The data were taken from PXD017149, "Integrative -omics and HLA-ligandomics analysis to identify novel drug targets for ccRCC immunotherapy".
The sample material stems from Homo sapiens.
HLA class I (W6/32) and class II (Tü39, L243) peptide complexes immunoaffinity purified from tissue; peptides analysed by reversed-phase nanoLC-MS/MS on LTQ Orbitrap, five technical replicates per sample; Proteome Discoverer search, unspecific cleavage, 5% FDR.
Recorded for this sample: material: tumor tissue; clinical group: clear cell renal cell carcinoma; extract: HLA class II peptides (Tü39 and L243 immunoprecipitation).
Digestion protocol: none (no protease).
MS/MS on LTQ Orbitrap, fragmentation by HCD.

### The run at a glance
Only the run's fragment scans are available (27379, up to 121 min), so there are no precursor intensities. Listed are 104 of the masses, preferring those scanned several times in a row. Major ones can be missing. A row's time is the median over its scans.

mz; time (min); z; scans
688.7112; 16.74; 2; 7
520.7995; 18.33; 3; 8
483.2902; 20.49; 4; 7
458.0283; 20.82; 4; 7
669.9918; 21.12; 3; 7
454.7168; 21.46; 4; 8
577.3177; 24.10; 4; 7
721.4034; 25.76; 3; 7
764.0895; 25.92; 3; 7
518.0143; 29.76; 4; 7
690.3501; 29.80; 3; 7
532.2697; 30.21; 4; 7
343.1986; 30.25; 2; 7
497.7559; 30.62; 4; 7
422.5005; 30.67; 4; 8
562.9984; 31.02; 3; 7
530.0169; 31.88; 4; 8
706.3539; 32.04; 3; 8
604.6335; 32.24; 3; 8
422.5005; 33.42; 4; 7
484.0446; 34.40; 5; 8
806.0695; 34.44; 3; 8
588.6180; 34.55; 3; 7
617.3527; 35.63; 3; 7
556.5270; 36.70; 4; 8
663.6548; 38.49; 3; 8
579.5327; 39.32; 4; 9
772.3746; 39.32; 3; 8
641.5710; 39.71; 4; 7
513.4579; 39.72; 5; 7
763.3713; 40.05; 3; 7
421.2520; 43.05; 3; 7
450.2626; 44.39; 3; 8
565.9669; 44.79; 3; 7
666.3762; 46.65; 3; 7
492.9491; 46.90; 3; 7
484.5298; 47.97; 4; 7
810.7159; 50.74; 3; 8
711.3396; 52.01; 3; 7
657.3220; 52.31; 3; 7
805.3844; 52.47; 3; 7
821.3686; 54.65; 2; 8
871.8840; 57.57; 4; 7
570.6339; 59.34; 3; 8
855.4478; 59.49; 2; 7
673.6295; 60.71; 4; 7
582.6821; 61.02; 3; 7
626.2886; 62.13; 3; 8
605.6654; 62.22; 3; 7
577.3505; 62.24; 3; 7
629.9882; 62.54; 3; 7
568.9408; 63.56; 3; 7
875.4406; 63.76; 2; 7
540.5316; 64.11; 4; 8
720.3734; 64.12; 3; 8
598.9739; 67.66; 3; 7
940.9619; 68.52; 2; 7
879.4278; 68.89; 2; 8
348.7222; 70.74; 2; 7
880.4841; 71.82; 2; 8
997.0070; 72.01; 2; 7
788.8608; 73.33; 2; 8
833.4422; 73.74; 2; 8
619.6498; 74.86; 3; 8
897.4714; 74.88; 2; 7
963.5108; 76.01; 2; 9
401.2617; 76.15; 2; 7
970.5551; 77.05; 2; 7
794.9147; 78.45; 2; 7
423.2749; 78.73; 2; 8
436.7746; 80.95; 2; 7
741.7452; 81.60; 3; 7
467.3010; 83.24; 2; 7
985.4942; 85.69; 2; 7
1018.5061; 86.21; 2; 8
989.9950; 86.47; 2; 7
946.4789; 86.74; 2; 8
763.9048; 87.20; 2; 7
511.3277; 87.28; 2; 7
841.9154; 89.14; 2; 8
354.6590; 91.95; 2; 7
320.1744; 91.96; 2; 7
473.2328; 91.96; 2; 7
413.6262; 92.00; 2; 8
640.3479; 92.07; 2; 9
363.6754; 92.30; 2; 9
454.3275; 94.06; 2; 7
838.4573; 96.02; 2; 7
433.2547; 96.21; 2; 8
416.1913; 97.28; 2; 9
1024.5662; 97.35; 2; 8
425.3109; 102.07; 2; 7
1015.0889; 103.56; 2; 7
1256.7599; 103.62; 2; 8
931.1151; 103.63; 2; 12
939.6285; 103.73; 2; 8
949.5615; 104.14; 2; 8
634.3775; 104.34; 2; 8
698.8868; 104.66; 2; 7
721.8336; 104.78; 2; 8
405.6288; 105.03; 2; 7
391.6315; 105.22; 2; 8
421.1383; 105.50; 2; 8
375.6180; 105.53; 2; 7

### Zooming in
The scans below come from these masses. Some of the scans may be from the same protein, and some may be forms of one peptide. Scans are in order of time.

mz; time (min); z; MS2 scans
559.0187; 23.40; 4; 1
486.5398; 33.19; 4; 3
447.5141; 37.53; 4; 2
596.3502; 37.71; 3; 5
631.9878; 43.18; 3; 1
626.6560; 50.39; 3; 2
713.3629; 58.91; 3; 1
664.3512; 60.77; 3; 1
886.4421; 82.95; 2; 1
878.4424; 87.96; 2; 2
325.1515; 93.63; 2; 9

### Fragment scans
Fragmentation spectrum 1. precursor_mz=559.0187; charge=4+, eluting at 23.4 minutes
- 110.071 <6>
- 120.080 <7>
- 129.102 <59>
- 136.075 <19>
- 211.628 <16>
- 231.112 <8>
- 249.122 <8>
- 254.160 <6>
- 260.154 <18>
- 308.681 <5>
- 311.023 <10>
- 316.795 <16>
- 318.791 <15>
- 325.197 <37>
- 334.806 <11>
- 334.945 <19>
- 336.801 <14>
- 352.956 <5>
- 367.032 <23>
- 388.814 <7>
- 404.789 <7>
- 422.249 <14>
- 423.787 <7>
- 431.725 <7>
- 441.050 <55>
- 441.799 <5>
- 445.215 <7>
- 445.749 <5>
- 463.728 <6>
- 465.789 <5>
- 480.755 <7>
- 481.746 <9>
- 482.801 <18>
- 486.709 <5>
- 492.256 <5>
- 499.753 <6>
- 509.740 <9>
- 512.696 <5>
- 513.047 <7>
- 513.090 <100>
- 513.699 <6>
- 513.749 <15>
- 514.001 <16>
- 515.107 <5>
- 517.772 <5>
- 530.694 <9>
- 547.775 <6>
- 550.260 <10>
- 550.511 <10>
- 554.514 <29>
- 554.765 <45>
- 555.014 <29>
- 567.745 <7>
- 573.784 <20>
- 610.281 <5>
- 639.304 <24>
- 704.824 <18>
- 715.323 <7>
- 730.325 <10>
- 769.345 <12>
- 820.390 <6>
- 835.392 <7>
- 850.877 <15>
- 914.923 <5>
Labelled peaks: 445.215 is y6^2+; 509.740 is y7^2+ +E; 573.784 is y8^2+ +K; 639.304 is y9^2+ +M; 704.824 is y10^2+ +M; 769.345 is y11^2+ +E; 850.877 is y12^2+ +Y; 914.923 is y13^2+ +K; 610.281 is y13^3+; 249.122 is a2; 554.514 is precursor-18^4+; 554.765 is precursor-17^4+; 110.071 is Imm-H; 120.080 is Imm-F; 136.075 is Imm-Y; 555.014 is precursor-17^4+ 13C
Suggested sequence: EFKKYEMMKEHERREY
Conf.: firm
Source protein: Nucleobindin-2 (NUCB2, P80303)

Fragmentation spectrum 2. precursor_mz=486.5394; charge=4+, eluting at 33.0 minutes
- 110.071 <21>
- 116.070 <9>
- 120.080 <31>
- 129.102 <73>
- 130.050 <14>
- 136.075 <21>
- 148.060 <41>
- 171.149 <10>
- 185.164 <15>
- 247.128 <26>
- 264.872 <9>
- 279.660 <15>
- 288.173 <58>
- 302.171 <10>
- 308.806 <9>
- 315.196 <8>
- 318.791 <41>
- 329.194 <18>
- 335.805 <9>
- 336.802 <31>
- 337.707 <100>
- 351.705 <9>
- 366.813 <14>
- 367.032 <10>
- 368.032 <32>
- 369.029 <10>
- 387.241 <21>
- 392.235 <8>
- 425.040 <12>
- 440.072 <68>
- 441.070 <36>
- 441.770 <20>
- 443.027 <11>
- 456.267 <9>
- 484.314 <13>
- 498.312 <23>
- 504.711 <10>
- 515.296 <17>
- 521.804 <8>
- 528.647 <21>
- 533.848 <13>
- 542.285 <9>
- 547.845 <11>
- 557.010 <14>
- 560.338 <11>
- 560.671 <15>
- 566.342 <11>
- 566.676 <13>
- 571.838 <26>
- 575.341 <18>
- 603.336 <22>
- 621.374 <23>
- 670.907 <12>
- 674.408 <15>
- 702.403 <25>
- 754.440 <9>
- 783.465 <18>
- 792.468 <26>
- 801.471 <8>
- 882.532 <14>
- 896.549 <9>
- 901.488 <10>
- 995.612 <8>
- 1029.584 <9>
Labelled peaks: 148.060 is y1 +E; 247.128 is y2 +V; 901.488 is y8; 1029.584 is y9 +K; 515.296 is y9^2+; 571.838 is y10^2+ +L; 621.374 is y11^2+ +V; 670.907 is y12^2+ +V; 456.267 is b4; 603.336 is b5 +F; 302.171 is b5^2+; 702.403 is b6 +V; 351.705 is b6^2+; 801.471 is b7 +V; 792.468 is b14^2+; 528.647 is b14^3+; 566.342 is b15^3+ +I; 130.050 is y1-18; 783.465 is b7-18; 392.235 is b7-18^2+; 896.549 is b8-18; 575.341 is a5; 674.408 is a6; 120.080 is Imm-F; 566.676 is b15^3+ 13C
Suggested sequence: RKNGFVVLKGRPCKIVE
Conf.: firm
Source protein: Eukaryotic translation initiation factor 5A-1 (EIF5A, P63241) (or a close relative)

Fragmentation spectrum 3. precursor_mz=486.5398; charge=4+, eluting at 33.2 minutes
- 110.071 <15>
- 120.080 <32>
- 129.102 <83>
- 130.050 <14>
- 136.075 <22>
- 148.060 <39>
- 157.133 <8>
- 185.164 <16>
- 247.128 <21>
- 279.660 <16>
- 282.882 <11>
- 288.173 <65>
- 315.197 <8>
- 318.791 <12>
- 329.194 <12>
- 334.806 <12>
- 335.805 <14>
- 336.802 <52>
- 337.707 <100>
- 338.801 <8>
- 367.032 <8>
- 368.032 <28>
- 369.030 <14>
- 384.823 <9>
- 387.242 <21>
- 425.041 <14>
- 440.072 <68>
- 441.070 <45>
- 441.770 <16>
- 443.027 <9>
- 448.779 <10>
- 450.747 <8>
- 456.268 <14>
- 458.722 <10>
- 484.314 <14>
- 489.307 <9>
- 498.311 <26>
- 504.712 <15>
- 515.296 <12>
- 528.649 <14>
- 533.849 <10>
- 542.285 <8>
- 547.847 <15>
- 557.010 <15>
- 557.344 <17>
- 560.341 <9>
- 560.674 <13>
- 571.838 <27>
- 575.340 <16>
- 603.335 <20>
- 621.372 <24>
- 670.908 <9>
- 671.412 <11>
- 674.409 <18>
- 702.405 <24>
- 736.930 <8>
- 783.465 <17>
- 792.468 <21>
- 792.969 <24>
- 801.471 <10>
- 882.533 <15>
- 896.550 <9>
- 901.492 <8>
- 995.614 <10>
The same precursor as scan 2 and at about the same time. Recurring here: that scan's b14^3+, y1, y2, y8, y9^2+, y10^2+, y11^2+ and y12^2+.
Labelled peaks: 148.060 is y1 +E; 247.128 is y2 +V; 901.492 is y8; 515.296 is y9^2+ +K; 571.838 is y10^2+ +L; 621.372 is y11^2+ +V; 670.908 is y12^2+ +V; 456.268 is b4; 603.335 is b5 +F; 702.405 is b6 +V; 801.471 is b7 +V; 792.468 is b14^2+; 528.649 is b14^3+; 130.050 is y1-18; 783.465 is b7-18; 896.550 is b8-18; 448.779 is b8-18^2+; 575.340 is a5; 674.409 is a6; 120.080 is Imm-F; 671.412 is y12^2+ 13C; 792.969 is b14^2+ 13C
Suggested sequence: RKNGFVVLKGRPCKIVE
Conf.: firm
Source protein: Eukaryotic translation initiation factor 5A-1 (EIF5A, P63241) (or a close relative)

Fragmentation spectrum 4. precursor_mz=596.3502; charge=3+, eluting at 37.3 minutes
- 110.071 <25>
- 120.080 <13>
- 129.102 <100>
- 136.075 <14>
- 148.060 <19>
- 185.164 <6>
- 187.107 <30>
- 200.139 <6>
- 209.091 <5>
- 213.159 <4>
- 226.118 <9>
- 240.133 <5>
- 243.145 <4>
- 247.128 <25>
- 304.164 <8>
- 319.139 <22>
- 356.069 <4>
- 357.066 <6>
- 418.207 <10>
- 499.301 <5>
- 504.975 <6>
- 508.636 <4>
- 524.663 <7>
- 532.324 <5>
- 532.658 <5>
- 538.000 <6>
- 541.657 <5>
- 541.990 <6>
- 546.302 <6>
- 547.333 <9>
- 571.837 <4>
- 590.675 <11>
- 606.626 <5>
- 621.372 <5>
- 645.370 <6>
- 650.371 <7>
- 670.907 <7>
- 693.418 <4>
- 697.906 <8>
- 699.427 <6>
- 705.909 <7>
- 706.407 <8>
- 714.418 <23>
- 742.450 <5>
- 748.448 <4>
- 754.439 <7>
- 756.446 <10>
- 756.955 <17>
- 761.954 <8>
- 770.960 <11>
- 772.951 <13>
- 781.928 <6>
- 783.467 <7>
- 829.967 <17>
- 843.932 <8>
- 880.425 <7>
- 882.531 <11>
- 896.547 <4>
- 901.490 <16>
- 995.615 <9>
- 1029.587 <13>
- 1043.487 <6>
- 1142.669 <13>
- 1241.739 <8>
Against scan 2, the neutral mass is about 156.10 Da lighter. Shared peaks include scan 2's y1, y2, y8, y9, y10^2+, y11^2+ and y12^2+. Shifted by that mass, divided by the ion's charge: scan 2's b6 to 546.302 (b5 here), b7 to 645.370 (b6 here), b14^2+ to 714.418 (b13^2+ here).
Labelled peaks: 148.060 is y1 +E; 247.128 is y2 +V; 901.490 is y8; 1029.587 is y9 +K; 1142.669 is y10 +L; 571.837 is y10^2+; 1241.739 is y11 +V; 621.372 is y11^2+; 670.907 is y12^2+ +V; 772.951 is y14^2+ +GF; 829.967 is y15^2+ +N; 243.145 is b2 +KN; 546.302 is b5 +GFV; 645.370 is b6 +V; 650.371 is b12^2+; 714.418 is b13^2+ +K; 770.960 is b14^2+ +I; 226.118 is b2-17; 705.909 is b13-17^2+; 761.954 is b14-18^2+; 590.675 is precursor-17^3+; 304.164 is int. GFV; 319.139 is int. NGF; 418.207 is int. NGFV; 120.080 is Imm-F; 706.407 is b13-17^2+ 13C
Suggested sequence: KNGFVVLKGRPCKIVE
Conf.: firm
Source protein: Eukaryotic translation initiation factor 5A-1 (EIF5A, P63241) (or a close relative)

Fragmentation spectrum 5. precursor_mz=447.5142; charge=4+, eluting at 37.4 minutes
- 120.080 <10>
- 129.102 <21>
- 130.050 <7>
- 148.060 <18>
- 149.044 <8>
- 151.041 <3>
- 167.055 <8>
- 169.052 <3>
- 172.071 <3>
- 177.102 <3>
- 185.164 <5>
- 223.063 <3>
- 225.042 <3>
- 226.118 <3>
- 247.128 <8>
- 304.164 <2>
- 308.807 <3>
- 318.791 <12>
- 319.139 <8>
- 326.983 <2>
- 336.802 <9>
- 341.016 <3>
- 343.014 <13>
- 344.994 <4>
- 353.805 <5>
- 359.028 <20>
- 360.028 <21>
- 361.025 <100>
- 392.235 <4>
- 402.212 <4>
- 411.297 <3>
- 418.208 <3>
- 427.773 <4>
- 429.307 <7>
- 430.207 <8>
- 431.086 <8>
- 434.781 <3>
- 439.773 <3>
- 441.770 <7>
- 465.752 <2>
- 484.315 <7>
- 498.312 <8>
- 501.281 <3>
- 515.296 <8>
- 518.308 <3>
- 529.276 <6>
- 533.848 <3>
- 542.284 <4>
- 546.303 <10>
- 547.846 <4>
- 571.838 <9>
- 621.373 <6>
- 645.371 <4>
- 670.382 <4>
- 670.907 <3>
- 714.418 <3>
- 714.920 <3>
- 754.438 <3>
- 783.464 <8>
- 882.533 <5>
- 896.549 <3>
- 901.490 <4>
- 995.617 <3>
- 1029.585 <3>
The same neutral mass as scan 4, in a different charge state and at about the same time. Recurring here: scan 4's b13^2+, y1, y2, y8, y9, y10^2+, y11^2+ and y12^2+.
Labelled peaks: 148.060 is y1 +E; 247.128 is y2 +V; 901.490 is y8; 1029.585 is y9 +K; 515.296 is y9^2+; 571.838 is y10^2+ +L; 621.373 is y11^2+ +V; 670.907 is y12^2+ +V; 546.303 is b5; 645.371 is b6 +V; 714.418 is b13^2+; 130.050 is y1-18; 226.118 is b2-17; 430.207 is b4-17; 529.276 is b5-17; 518.308 is a5; 304.164 is int. GFV; 319.139 is int. NGF; 418.208 is int. NGFV; 120.080 is Imm-F; 714.920 is b13^2+ 13C
Suggested sequence: KNGFVVLKGRPCKIVE
Conf.: firm
Source protein: Eukaryotic translation initiation factor 5A-1 (EIF5A, P63241) (or a close relative)

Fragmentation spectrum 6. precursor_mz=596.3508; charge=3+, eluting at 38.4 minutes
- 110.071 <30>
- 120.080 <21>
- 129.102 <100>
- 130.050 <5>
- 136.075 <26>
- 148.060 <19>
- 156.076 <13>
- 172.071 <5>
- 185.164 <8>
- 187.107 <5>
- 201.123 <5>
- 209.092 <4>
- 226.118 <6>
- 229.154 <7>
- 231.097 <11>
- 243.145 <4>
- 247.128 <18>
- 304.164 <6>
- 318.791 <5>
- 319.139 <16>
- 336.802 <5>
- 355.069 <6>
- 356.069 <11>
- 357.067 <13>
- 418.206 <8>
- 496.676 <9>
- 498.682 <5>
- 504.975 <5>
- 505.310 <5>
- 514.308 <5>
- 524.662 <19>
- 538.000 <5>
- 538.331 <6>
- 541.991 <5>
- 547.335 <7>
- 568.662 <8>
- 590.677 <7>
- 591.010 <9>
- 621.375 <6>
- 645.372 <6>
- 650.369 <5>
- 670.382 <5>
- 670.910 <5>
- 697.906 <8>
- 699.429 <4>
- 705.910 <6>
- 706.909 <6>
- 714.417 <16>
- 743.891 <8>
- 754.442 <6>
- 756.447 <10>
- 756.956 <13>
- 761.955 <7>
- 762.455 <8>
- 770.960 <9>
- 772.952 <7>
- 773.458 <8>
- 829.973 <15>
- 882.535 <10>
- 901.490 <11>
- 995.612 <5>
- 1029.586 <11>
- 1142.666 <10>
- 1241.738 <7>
Same precursor as scan 4. Recurring here: scan 4's y8, y9, y10, y11, y11^2+, y12^2+, y14^2+ and y15^2+.
Labelled peaks: 148.060 is y1 +E; 247.128 is y2 +V; 901.490 is y8; 1029.586 is y9 +K; 1142.666 is y10 +L; 1241.738 is y11 +V; 621.375 is y11^2+; 670.910 is y12^2+ +V; 772.952 is y14^2+ +GF; 829.973 is y15^2+ +N; 243.145 is b2 +KN; 645.372 is b6; 650.369 is b12^2+; 714.417 is b13^2+ +K; 770.960 is b14^2+ +I; 130.050 is y1-18; 226.118 is b2-17; 705.910 is b13-17^2+; 761.955 is b14-18^2+; 590.677 is precursor-17^3+; 304.164 is int. GFV; 319.139 is int. NGF; 418.206 is int. NGFV; 120.080 is Imm-F; 591.010 is precursor-17^3+ 13C; 762.455 is b14-18^2+ 13C; 773.458 is y14^2+ 13C
Suggested sequence: KNGFVVLKGRPCKIVE
Conf.: firm
Source protein: Eukaryotic translation initiation factor 5A-1 (EIF5A, P63241) (or a close relative)

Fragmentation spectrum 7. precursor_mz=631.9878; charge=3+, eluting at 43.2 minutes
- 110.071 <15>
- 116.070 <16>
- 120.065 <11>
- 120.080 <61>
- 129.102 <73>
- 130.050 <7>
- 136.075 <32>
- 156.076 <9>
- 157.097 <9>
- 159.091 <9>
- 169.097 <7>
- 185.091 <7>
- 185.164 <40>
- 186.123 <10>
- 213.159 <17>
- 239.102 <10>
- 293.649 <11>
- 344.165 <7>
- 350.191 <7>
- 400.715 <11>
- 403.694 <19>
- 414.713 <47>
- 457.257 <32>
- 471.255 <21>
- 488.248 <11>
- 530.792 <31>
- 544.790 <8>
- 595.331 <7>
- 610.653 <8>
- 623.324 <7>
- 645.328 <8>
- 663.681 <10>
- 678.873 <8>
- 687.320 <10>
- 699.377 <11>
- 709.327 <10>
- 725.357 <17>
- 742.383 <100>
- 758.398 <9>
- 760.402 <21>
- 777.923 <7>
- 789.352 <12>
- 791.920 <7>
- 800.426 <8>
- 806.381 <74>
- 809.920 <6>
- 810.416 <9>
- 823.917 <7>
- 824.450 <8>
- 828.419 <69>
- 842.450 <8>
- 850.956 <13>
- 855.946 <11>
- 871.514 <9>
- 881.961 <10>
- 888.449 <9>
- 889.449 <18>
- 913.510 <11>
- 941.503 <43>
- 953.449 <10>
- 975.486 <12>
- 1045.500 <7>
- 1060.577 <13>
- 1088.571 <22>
Labelled peaks: 120.065 is y1 +T; 709.327 is y6; 806.381 is y7 +P; 403.694 is y7^2+; 953.449 is y8 +F; 130.050 is b1 +[Acetyl]-S; 293.649 is b5^2+; 699.377 is b6 +I; 350.191 is b6^2+; 828.419 is b7 +E; 414.713 is b7^2+; 941.503 is b8 +I; 471.255 is b8^2+; 1088.571 is b9 +F; 544.790 is b9^2+; 823.917 is b14^2+; 645.328 is y6-64; 742.383 is y7-64; 789.352 is y7-17; 889.449 is y8-64; 810.416 is b7-18; 800.426 is a7; 913.510 is a8; 1060.577 is a9; 610.653 is precursor-64^3+; 687.320 is int. PSRM[Oxidation]AQ; 120.080 is Imm-F
Suggested sequence: [Acetyl]-SGKDRIEIFPSRM[Oxidation]AQT
Conf.: firm
Source protein: V-type proton ATPase subunit D (ATP6V1D, Q9Y5K8)

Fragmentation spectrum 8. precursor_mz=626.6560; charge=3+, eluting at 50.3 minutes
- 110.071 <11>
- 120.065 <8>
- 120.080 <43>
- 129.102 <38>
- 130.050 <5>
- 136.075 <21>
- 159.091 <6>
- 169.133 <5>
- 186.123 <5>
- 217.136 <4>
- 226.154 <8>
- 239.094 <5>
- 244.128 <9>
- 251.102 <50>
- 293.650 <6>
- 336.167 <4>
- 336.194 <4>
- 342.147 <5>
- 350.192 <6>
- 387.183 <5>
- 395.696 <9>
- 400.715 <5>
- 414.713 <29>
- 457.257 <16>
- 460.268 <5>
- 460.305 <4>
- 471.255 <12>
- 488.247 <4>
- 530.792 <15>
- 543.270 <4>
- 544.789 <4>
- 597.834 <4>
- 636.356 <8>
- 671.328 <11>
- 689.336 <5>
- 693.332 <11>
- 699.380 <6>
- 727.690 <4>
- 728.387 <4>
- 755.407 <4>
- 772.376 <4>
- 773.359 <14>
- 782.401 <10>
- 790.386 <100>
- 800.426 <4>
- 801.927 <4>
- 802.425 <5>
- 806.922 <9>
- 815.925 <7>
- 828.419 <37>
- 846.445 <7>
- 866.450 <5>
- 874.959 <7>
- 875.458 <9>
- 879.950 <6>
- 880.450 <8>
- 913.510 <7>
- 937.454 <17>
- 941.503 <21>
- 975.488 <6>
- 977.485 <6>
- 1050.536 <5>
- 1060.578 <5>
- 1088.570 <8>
Relative to scan 7, the neutral mass is about 16.00 Da lighter. The peaks in common include that scan's b6^2+, b7, b7^2+, b8, b8^2+, b9, b9^2+ and y1. Moved by the same mass, divided by the ion's charge: that scan's b14^2+ to 815.925, y6 to 693.332, y7 to 790.386, y7^2+ to 395.696, y8 to 937.454.
Labelled peaks: 120.065 is y1 +T; 693.332 is y6; 790.386 is y7 +P; 395.696 is y7^2+; 937.454 is y8 +F; 1050.536 is y9 +I; 782.401 is y13^2+; 846.445 is y14^2+ +K; 874.959 is y15^2+ +G; 130.050 is b1 +[Acetyl]-S; 293.650 is b5^2+; 699.380 is b6 +I; 350.192 is b6^2+; 828.419 is b7 +E; 414.713 is b7^2+; 941.503 is b8 +I; 471.255 is b8^2+; 1088.570 is b9 +F; 544.789 is b9^2+; 815.925 is b14^2+; 879.950 is b15^2+ +Q; 772.376 is y7-18; 773.359 is y7-17; 387.183 is y7-17^2+; 866.450 is y15-17^2+; 806.922 is b14-18^2+; 800.426 is a7; 913.510 is a8; 1060.578 is a9; 186.123 is int. GK; 244.128 is int. KD; 543.270 is int. PSRMA; 671.328 is int. PSRMAQ; 120.080 is Imm-F; 875.458 is y15^2+ 13C; 880.450 is b15^2+ 13C
Suggested sequence: [Acetyl]-SGKDRIEIFPSRMAQT
Conf.: firm
Source protein: V-type proton ATPase subunit D (ATP6V1D, Q9Y5K8)

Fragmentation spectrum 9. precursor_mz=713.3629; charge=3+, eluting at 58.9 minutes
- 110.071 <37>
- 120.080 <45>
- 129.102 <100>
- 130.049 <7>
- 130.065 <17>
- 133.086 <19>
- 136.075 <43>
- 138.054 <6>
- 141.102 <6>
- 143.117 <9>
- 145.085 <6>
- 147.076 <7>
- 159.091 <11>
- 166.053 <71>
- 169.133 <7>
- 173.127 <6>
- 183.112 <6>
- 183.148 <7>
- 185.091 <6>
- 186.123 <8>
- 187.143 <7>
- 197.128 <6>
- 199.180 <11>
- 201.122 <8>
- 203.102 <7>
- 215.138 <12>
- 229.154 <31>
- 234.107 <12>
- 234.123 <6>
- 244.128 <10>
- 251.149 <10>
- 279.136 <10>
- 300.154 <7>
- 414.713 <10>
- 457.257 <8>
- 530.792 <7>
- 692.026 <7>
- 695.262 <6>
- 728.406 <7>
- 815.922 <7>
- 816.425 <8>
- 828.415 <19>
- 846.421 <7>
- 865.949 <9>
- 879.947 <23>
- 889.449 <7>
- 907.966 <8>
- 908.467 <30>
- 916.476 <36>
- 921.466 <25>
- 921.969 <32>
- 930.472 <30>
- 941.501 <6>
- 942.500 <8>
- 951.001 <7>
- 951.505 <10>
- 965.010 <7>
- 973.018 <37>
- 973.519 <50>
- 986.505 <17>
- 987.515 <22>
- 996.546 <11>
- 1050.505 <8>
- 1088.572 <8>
Relative to scan 7, this peptide measures about 244.13 Da heavier. Shared peaks include scan 7's b1, b7, b7^2+, b8 and b9. Shifted by that mass: that scan's y7 to 1050.505 (y9 here).
Labelled peaks: 166.053 is y1 +M[Oxidation]; 279.136 is y2 +I; 1050.505 is y9; 130.049 is b1 +[Acetyl]-S; 828.415 is b7; 414.713 is b7^2+; 941.501 is b8 +I; 1088.572 is b9 +F; 815.922 is b14^2+; 879.947 is b15^2+ +Q; 930.472 is b16^2+ +T; 215.138 is y2-64; 889.449 is y8-64; 986.505 is y9-64; 921.466 is b16-18^2+; 692.026 is precursor-64^3+; 120.080 is Imm-F; 816.425 is b14^2+ 13C; 921.969 is b16-18^2+ 13C
Suggested sequence: [Acetyl]-SGKDRIEIFPSRMAQTIM[Oxidation]
Conf.: good
Source protein: V-type proton ATPase subunit D (ATP6V1D, Q9Y5K8)

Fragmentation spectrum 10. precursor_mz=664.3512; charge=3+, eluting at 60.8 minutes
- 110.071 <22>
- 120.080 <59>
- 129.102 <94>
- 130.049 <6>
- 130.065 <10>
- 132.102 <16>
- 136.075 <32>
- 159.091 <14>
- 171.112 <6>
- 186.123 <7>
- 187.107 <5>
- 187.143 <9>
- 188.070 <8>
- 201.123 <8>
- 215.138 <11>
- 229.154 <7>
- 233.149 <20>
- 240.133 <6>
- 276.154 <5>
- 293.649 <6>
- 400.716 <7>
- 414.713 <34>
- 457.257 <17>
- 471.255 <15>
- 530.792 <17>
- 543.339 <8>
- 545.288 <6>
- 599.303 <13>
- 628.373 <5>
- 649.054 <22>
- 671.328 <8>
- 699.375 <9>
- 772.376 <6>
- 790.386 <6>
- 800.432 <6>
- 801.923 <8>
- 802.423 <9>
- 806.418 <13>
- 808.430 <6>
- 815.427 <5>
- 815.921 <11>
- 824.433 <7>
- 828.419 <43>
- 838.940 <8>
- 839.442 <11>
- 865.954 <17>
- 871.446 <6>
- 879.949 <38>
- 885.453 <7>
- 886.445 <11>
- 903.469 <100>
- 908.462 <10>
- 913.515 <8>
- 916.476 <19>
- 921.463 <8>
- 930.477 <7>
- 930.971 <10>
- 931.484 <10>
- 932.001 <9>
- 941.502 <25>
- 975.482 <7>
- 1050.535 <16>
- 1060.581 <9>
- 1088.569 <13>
Against scan 8, this peptide measures about 113.09 Da heavier. The peaks in common include that scan's b6, b7, b7^2+, b8, b8^2+, b9, b14^2+ and b15^2+. Shifted by that mass, divided by the ion's charge: that scan's y1 to 233.149 (y2 here), y6 to 806.418 (y7 here), y7 to 903.469 (y8 here), y8 to 1050.535 (y9 here), y13^2+ to 838.940 (y14^2+ here).
Labelled peaks: 132.102 is y1 +I; 233.149 is y2 +T; 806.418 is y7; 903.469 is y8 +P; 1050.535 is y9 +F; 838.940 is y14^2+; 130.049 is b1 +[Acetyl]-S; 293.649 is b5^2+; 699.375 is b6 +I; 828.419 is b7 +E; 414.713 is b7^2+; 941.502 is b8 +I; 471.255 is b8^2+; 1088.569 is b9 +F; 815.921 is b14^2+; 879.949 is b15^2+ +Q; 930.477 is b16^2+ +T; 215.138 is y2-18; 885.453 is y8-18; 886.445 is y8-17; 921.463 is b16-18^2+; 1060.581 is a9; 186.123 is int. GK; 671.328 is int. PSRMAQ; 120.080 is Imm-F; 839.442 is y14^2+ 13C; 930.971 is b16^2+ 13C
Suggested sequence: [Acetyl]-SGKDRIEIFPSRMAQTI
Conf.: firm
Source protein: V-type proton ATPase subunit D (ATP6V1D, Q9Y5K8)

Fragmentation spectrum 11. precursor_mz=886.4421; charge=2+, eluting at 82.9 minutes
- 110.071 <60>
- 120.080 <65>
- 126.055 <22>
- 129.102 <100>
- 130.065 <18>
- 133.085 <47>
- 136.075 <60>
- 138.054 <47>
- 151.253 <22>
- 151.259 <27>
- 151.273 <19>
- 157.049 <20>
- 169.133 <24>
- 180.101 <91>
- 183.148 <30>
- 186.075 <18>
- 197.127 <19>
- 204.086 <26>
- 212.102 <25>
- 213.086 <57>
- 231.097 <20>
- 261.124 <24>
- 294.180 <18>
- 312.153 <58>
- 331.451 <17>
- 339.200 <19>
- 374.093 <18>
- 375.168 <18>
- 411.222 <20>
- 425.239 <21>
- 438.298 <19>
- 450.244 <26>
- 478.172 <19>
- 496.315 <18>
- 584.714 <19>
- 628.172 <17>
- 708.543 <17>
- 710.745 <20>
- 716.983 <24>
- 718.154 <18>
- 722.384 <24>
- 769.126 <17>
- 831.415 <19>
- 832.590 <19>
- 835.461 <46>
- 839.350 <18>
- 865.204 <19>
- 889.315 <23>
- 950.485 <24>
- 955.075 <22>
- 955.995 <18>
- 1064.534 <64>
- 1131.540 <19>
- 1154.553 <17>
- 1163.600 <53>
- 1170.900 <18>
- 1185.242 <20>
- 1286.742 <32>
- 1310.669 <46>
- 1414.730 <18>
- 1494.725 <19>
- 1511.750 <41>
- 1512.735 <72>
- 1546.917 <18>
Labelled peaks: 722.384 is y6; 835.461 is y7 +I; 950.485 is y8 +D; 1064.534 is y9 +N; 1163.600 is y10 +V; 1310.669 is y11 +F; 1511.750 is y13 +NS; 261.124 is b2 +IM[Oxidation]; 375.168 is b3 +N; 1494.725 is y13-17; 197.127 is b2-64; 120.080 is Imm-F
Suggested sequence: IM[Oxidation]NSFVNDIFERIAS
Conf.: firm
Source protein: Histone H2B type 3-B (H2BC26, Q8N257) (or a close relative)

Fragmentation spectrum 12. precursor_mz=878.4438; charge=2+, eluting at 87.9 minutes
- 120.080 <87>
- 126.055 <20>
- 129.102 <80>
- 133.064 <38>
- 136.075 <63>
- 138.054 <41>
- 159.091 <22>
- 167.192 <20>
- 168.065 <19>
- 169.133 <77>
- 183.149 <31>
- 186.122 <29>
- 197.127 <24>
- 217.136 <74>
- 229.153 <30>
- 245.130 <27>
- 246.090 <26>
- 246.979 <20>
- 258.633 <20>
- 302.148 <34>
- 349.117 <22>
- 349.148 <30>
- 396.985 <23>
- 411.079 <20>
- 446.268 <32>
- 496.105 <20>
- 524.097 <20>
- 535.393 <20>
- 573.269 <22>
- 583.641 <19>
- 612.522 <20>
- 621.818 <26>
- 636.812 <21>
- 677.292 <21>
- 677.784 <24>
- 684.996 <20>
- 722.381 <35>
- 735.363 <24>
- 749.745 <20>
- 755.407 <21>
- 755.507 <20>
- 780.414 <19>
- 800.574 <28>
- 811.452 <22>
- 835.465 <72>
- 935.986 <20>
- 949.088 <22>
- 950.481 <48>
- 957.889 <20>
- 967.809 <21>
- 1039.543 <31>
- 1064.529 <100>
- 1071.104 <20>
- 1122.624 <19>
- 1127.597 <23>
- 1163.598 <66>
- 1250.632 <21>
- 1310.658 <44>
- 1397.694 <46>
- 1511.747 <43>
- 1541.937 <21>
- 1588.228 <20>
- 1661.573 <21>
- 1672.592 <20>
Relative to scan 11, this peptide measures about 16.00 Da lighter. Recurring here: scan 11's y6, y7, y8, y9, y10, y11 and y13. Shifted by that mass: scan 11's b2 to 245.130.
Labelled peaks: 446.268 is y4; 722.381 is y6 +FE; 835.465 is y7 +I; 950.481 is y8 +D; 1064.529 is y9 +N; 1163.598 is y10 +V; 1310.658 is y11 +F; 1397.694 is y12 +S; 1511.747 is y13 +N; 245.130 is b2 +IM; 217.136 is a2; 349.148 is int. NSF; 120.080 is Imm-F
Suggested sequence: IMNSFVNDIFERIAS
Conf.: firm
Source protein: Histone H2B type 3-B (H2BC26, Q8N257) (or a close relative)

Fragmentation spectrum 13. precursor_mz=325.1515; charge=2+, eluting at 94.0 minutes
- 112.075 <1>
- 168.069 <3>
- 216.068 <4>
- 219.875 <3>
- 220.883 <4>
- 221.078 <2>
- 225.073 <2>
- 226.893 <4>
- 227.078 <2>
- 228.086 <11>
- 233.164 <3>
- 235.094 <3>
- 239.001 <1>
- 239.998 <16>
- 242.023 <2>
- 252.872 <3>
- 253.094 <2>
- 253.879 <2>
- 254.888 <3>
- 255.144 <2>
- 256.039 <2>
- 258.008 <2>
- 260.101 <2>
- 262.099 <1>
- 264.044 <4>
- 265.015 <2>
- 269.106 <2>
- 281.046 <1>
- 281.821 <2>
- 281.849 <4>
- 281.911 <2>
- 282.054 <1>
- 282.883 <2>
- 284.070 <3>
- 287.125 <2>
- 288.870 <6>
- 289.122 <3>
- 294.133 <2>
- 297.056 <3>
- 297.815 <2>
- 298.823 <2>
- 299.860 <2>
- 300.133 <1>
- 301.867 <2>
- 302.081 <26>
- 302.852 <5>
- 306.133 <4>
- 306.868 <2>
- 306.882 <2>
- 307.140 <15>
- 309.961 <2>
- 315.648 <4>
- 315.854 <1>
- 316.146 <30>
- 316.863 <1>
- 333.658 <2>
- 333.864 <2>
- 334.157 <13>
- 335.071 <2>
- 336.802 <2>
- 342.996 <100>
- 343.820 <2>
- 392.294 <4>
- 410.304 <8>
Labelled peaks: no ion series assigned
Suggested sequence: no peptide assigned

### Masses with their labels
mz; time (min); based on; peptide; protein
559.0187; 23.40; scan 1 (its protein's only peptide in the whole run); EFKKYEMMKEHERREY; NUCB2 (rests on one peptide)
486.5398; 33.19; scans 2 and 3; RKNGFVVLKGRPCKIVE; EIF5A (or a close relative)
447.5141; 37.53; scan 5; KNGFVVLKGRPCKIVE; EIF5A (or a close relative)
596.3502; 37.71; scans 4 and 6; KNGFVVLKGRPCKIVE; EIF5A (or a close relative)
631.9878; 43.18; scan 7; [Acetyl]-SGKDRIEIFPSRM[Oxidation]AQT; ATP6V1D
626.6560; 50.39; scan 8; [Acetyl]-SGKDRIEIFPSRMAQT; ATP6V1D
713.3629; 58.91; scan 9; [Acetyl]-SGKDRIEIFPSRMAQTIM[Oxidation]; ATP6V1D
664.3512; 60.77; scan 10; [Acetyl]-SGKDRIEIFPSRMAQTI; ATP6V1D
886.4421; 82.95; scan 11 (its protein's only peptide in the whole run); IM[Oxidation]NSFVNDIFERIAS; H2BC26 (or a close relative) (rests on one peptide)
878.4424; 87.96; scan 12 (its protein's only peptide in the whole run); IMNSFVNDIFERIAS; H2BC26 (or a close relative) (rests on one peptide)
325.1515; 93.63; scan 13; unknown; -

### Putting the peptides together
- Scans 2, 3, 4, 5 and 6: 2 peptides of Eukaryotic translation initiation factor 5A-1 (EIF5A, P63241). These scans cover residues 26-42 of its 154 residues. Each could also come from a close relative.
- Scans 7, 8, 9 and 10: 3 peptides of V-type proton ATPase subunit D (ATP6V1D, Q9Y5K8). These scans cover residues 2-19 of its 247 residues.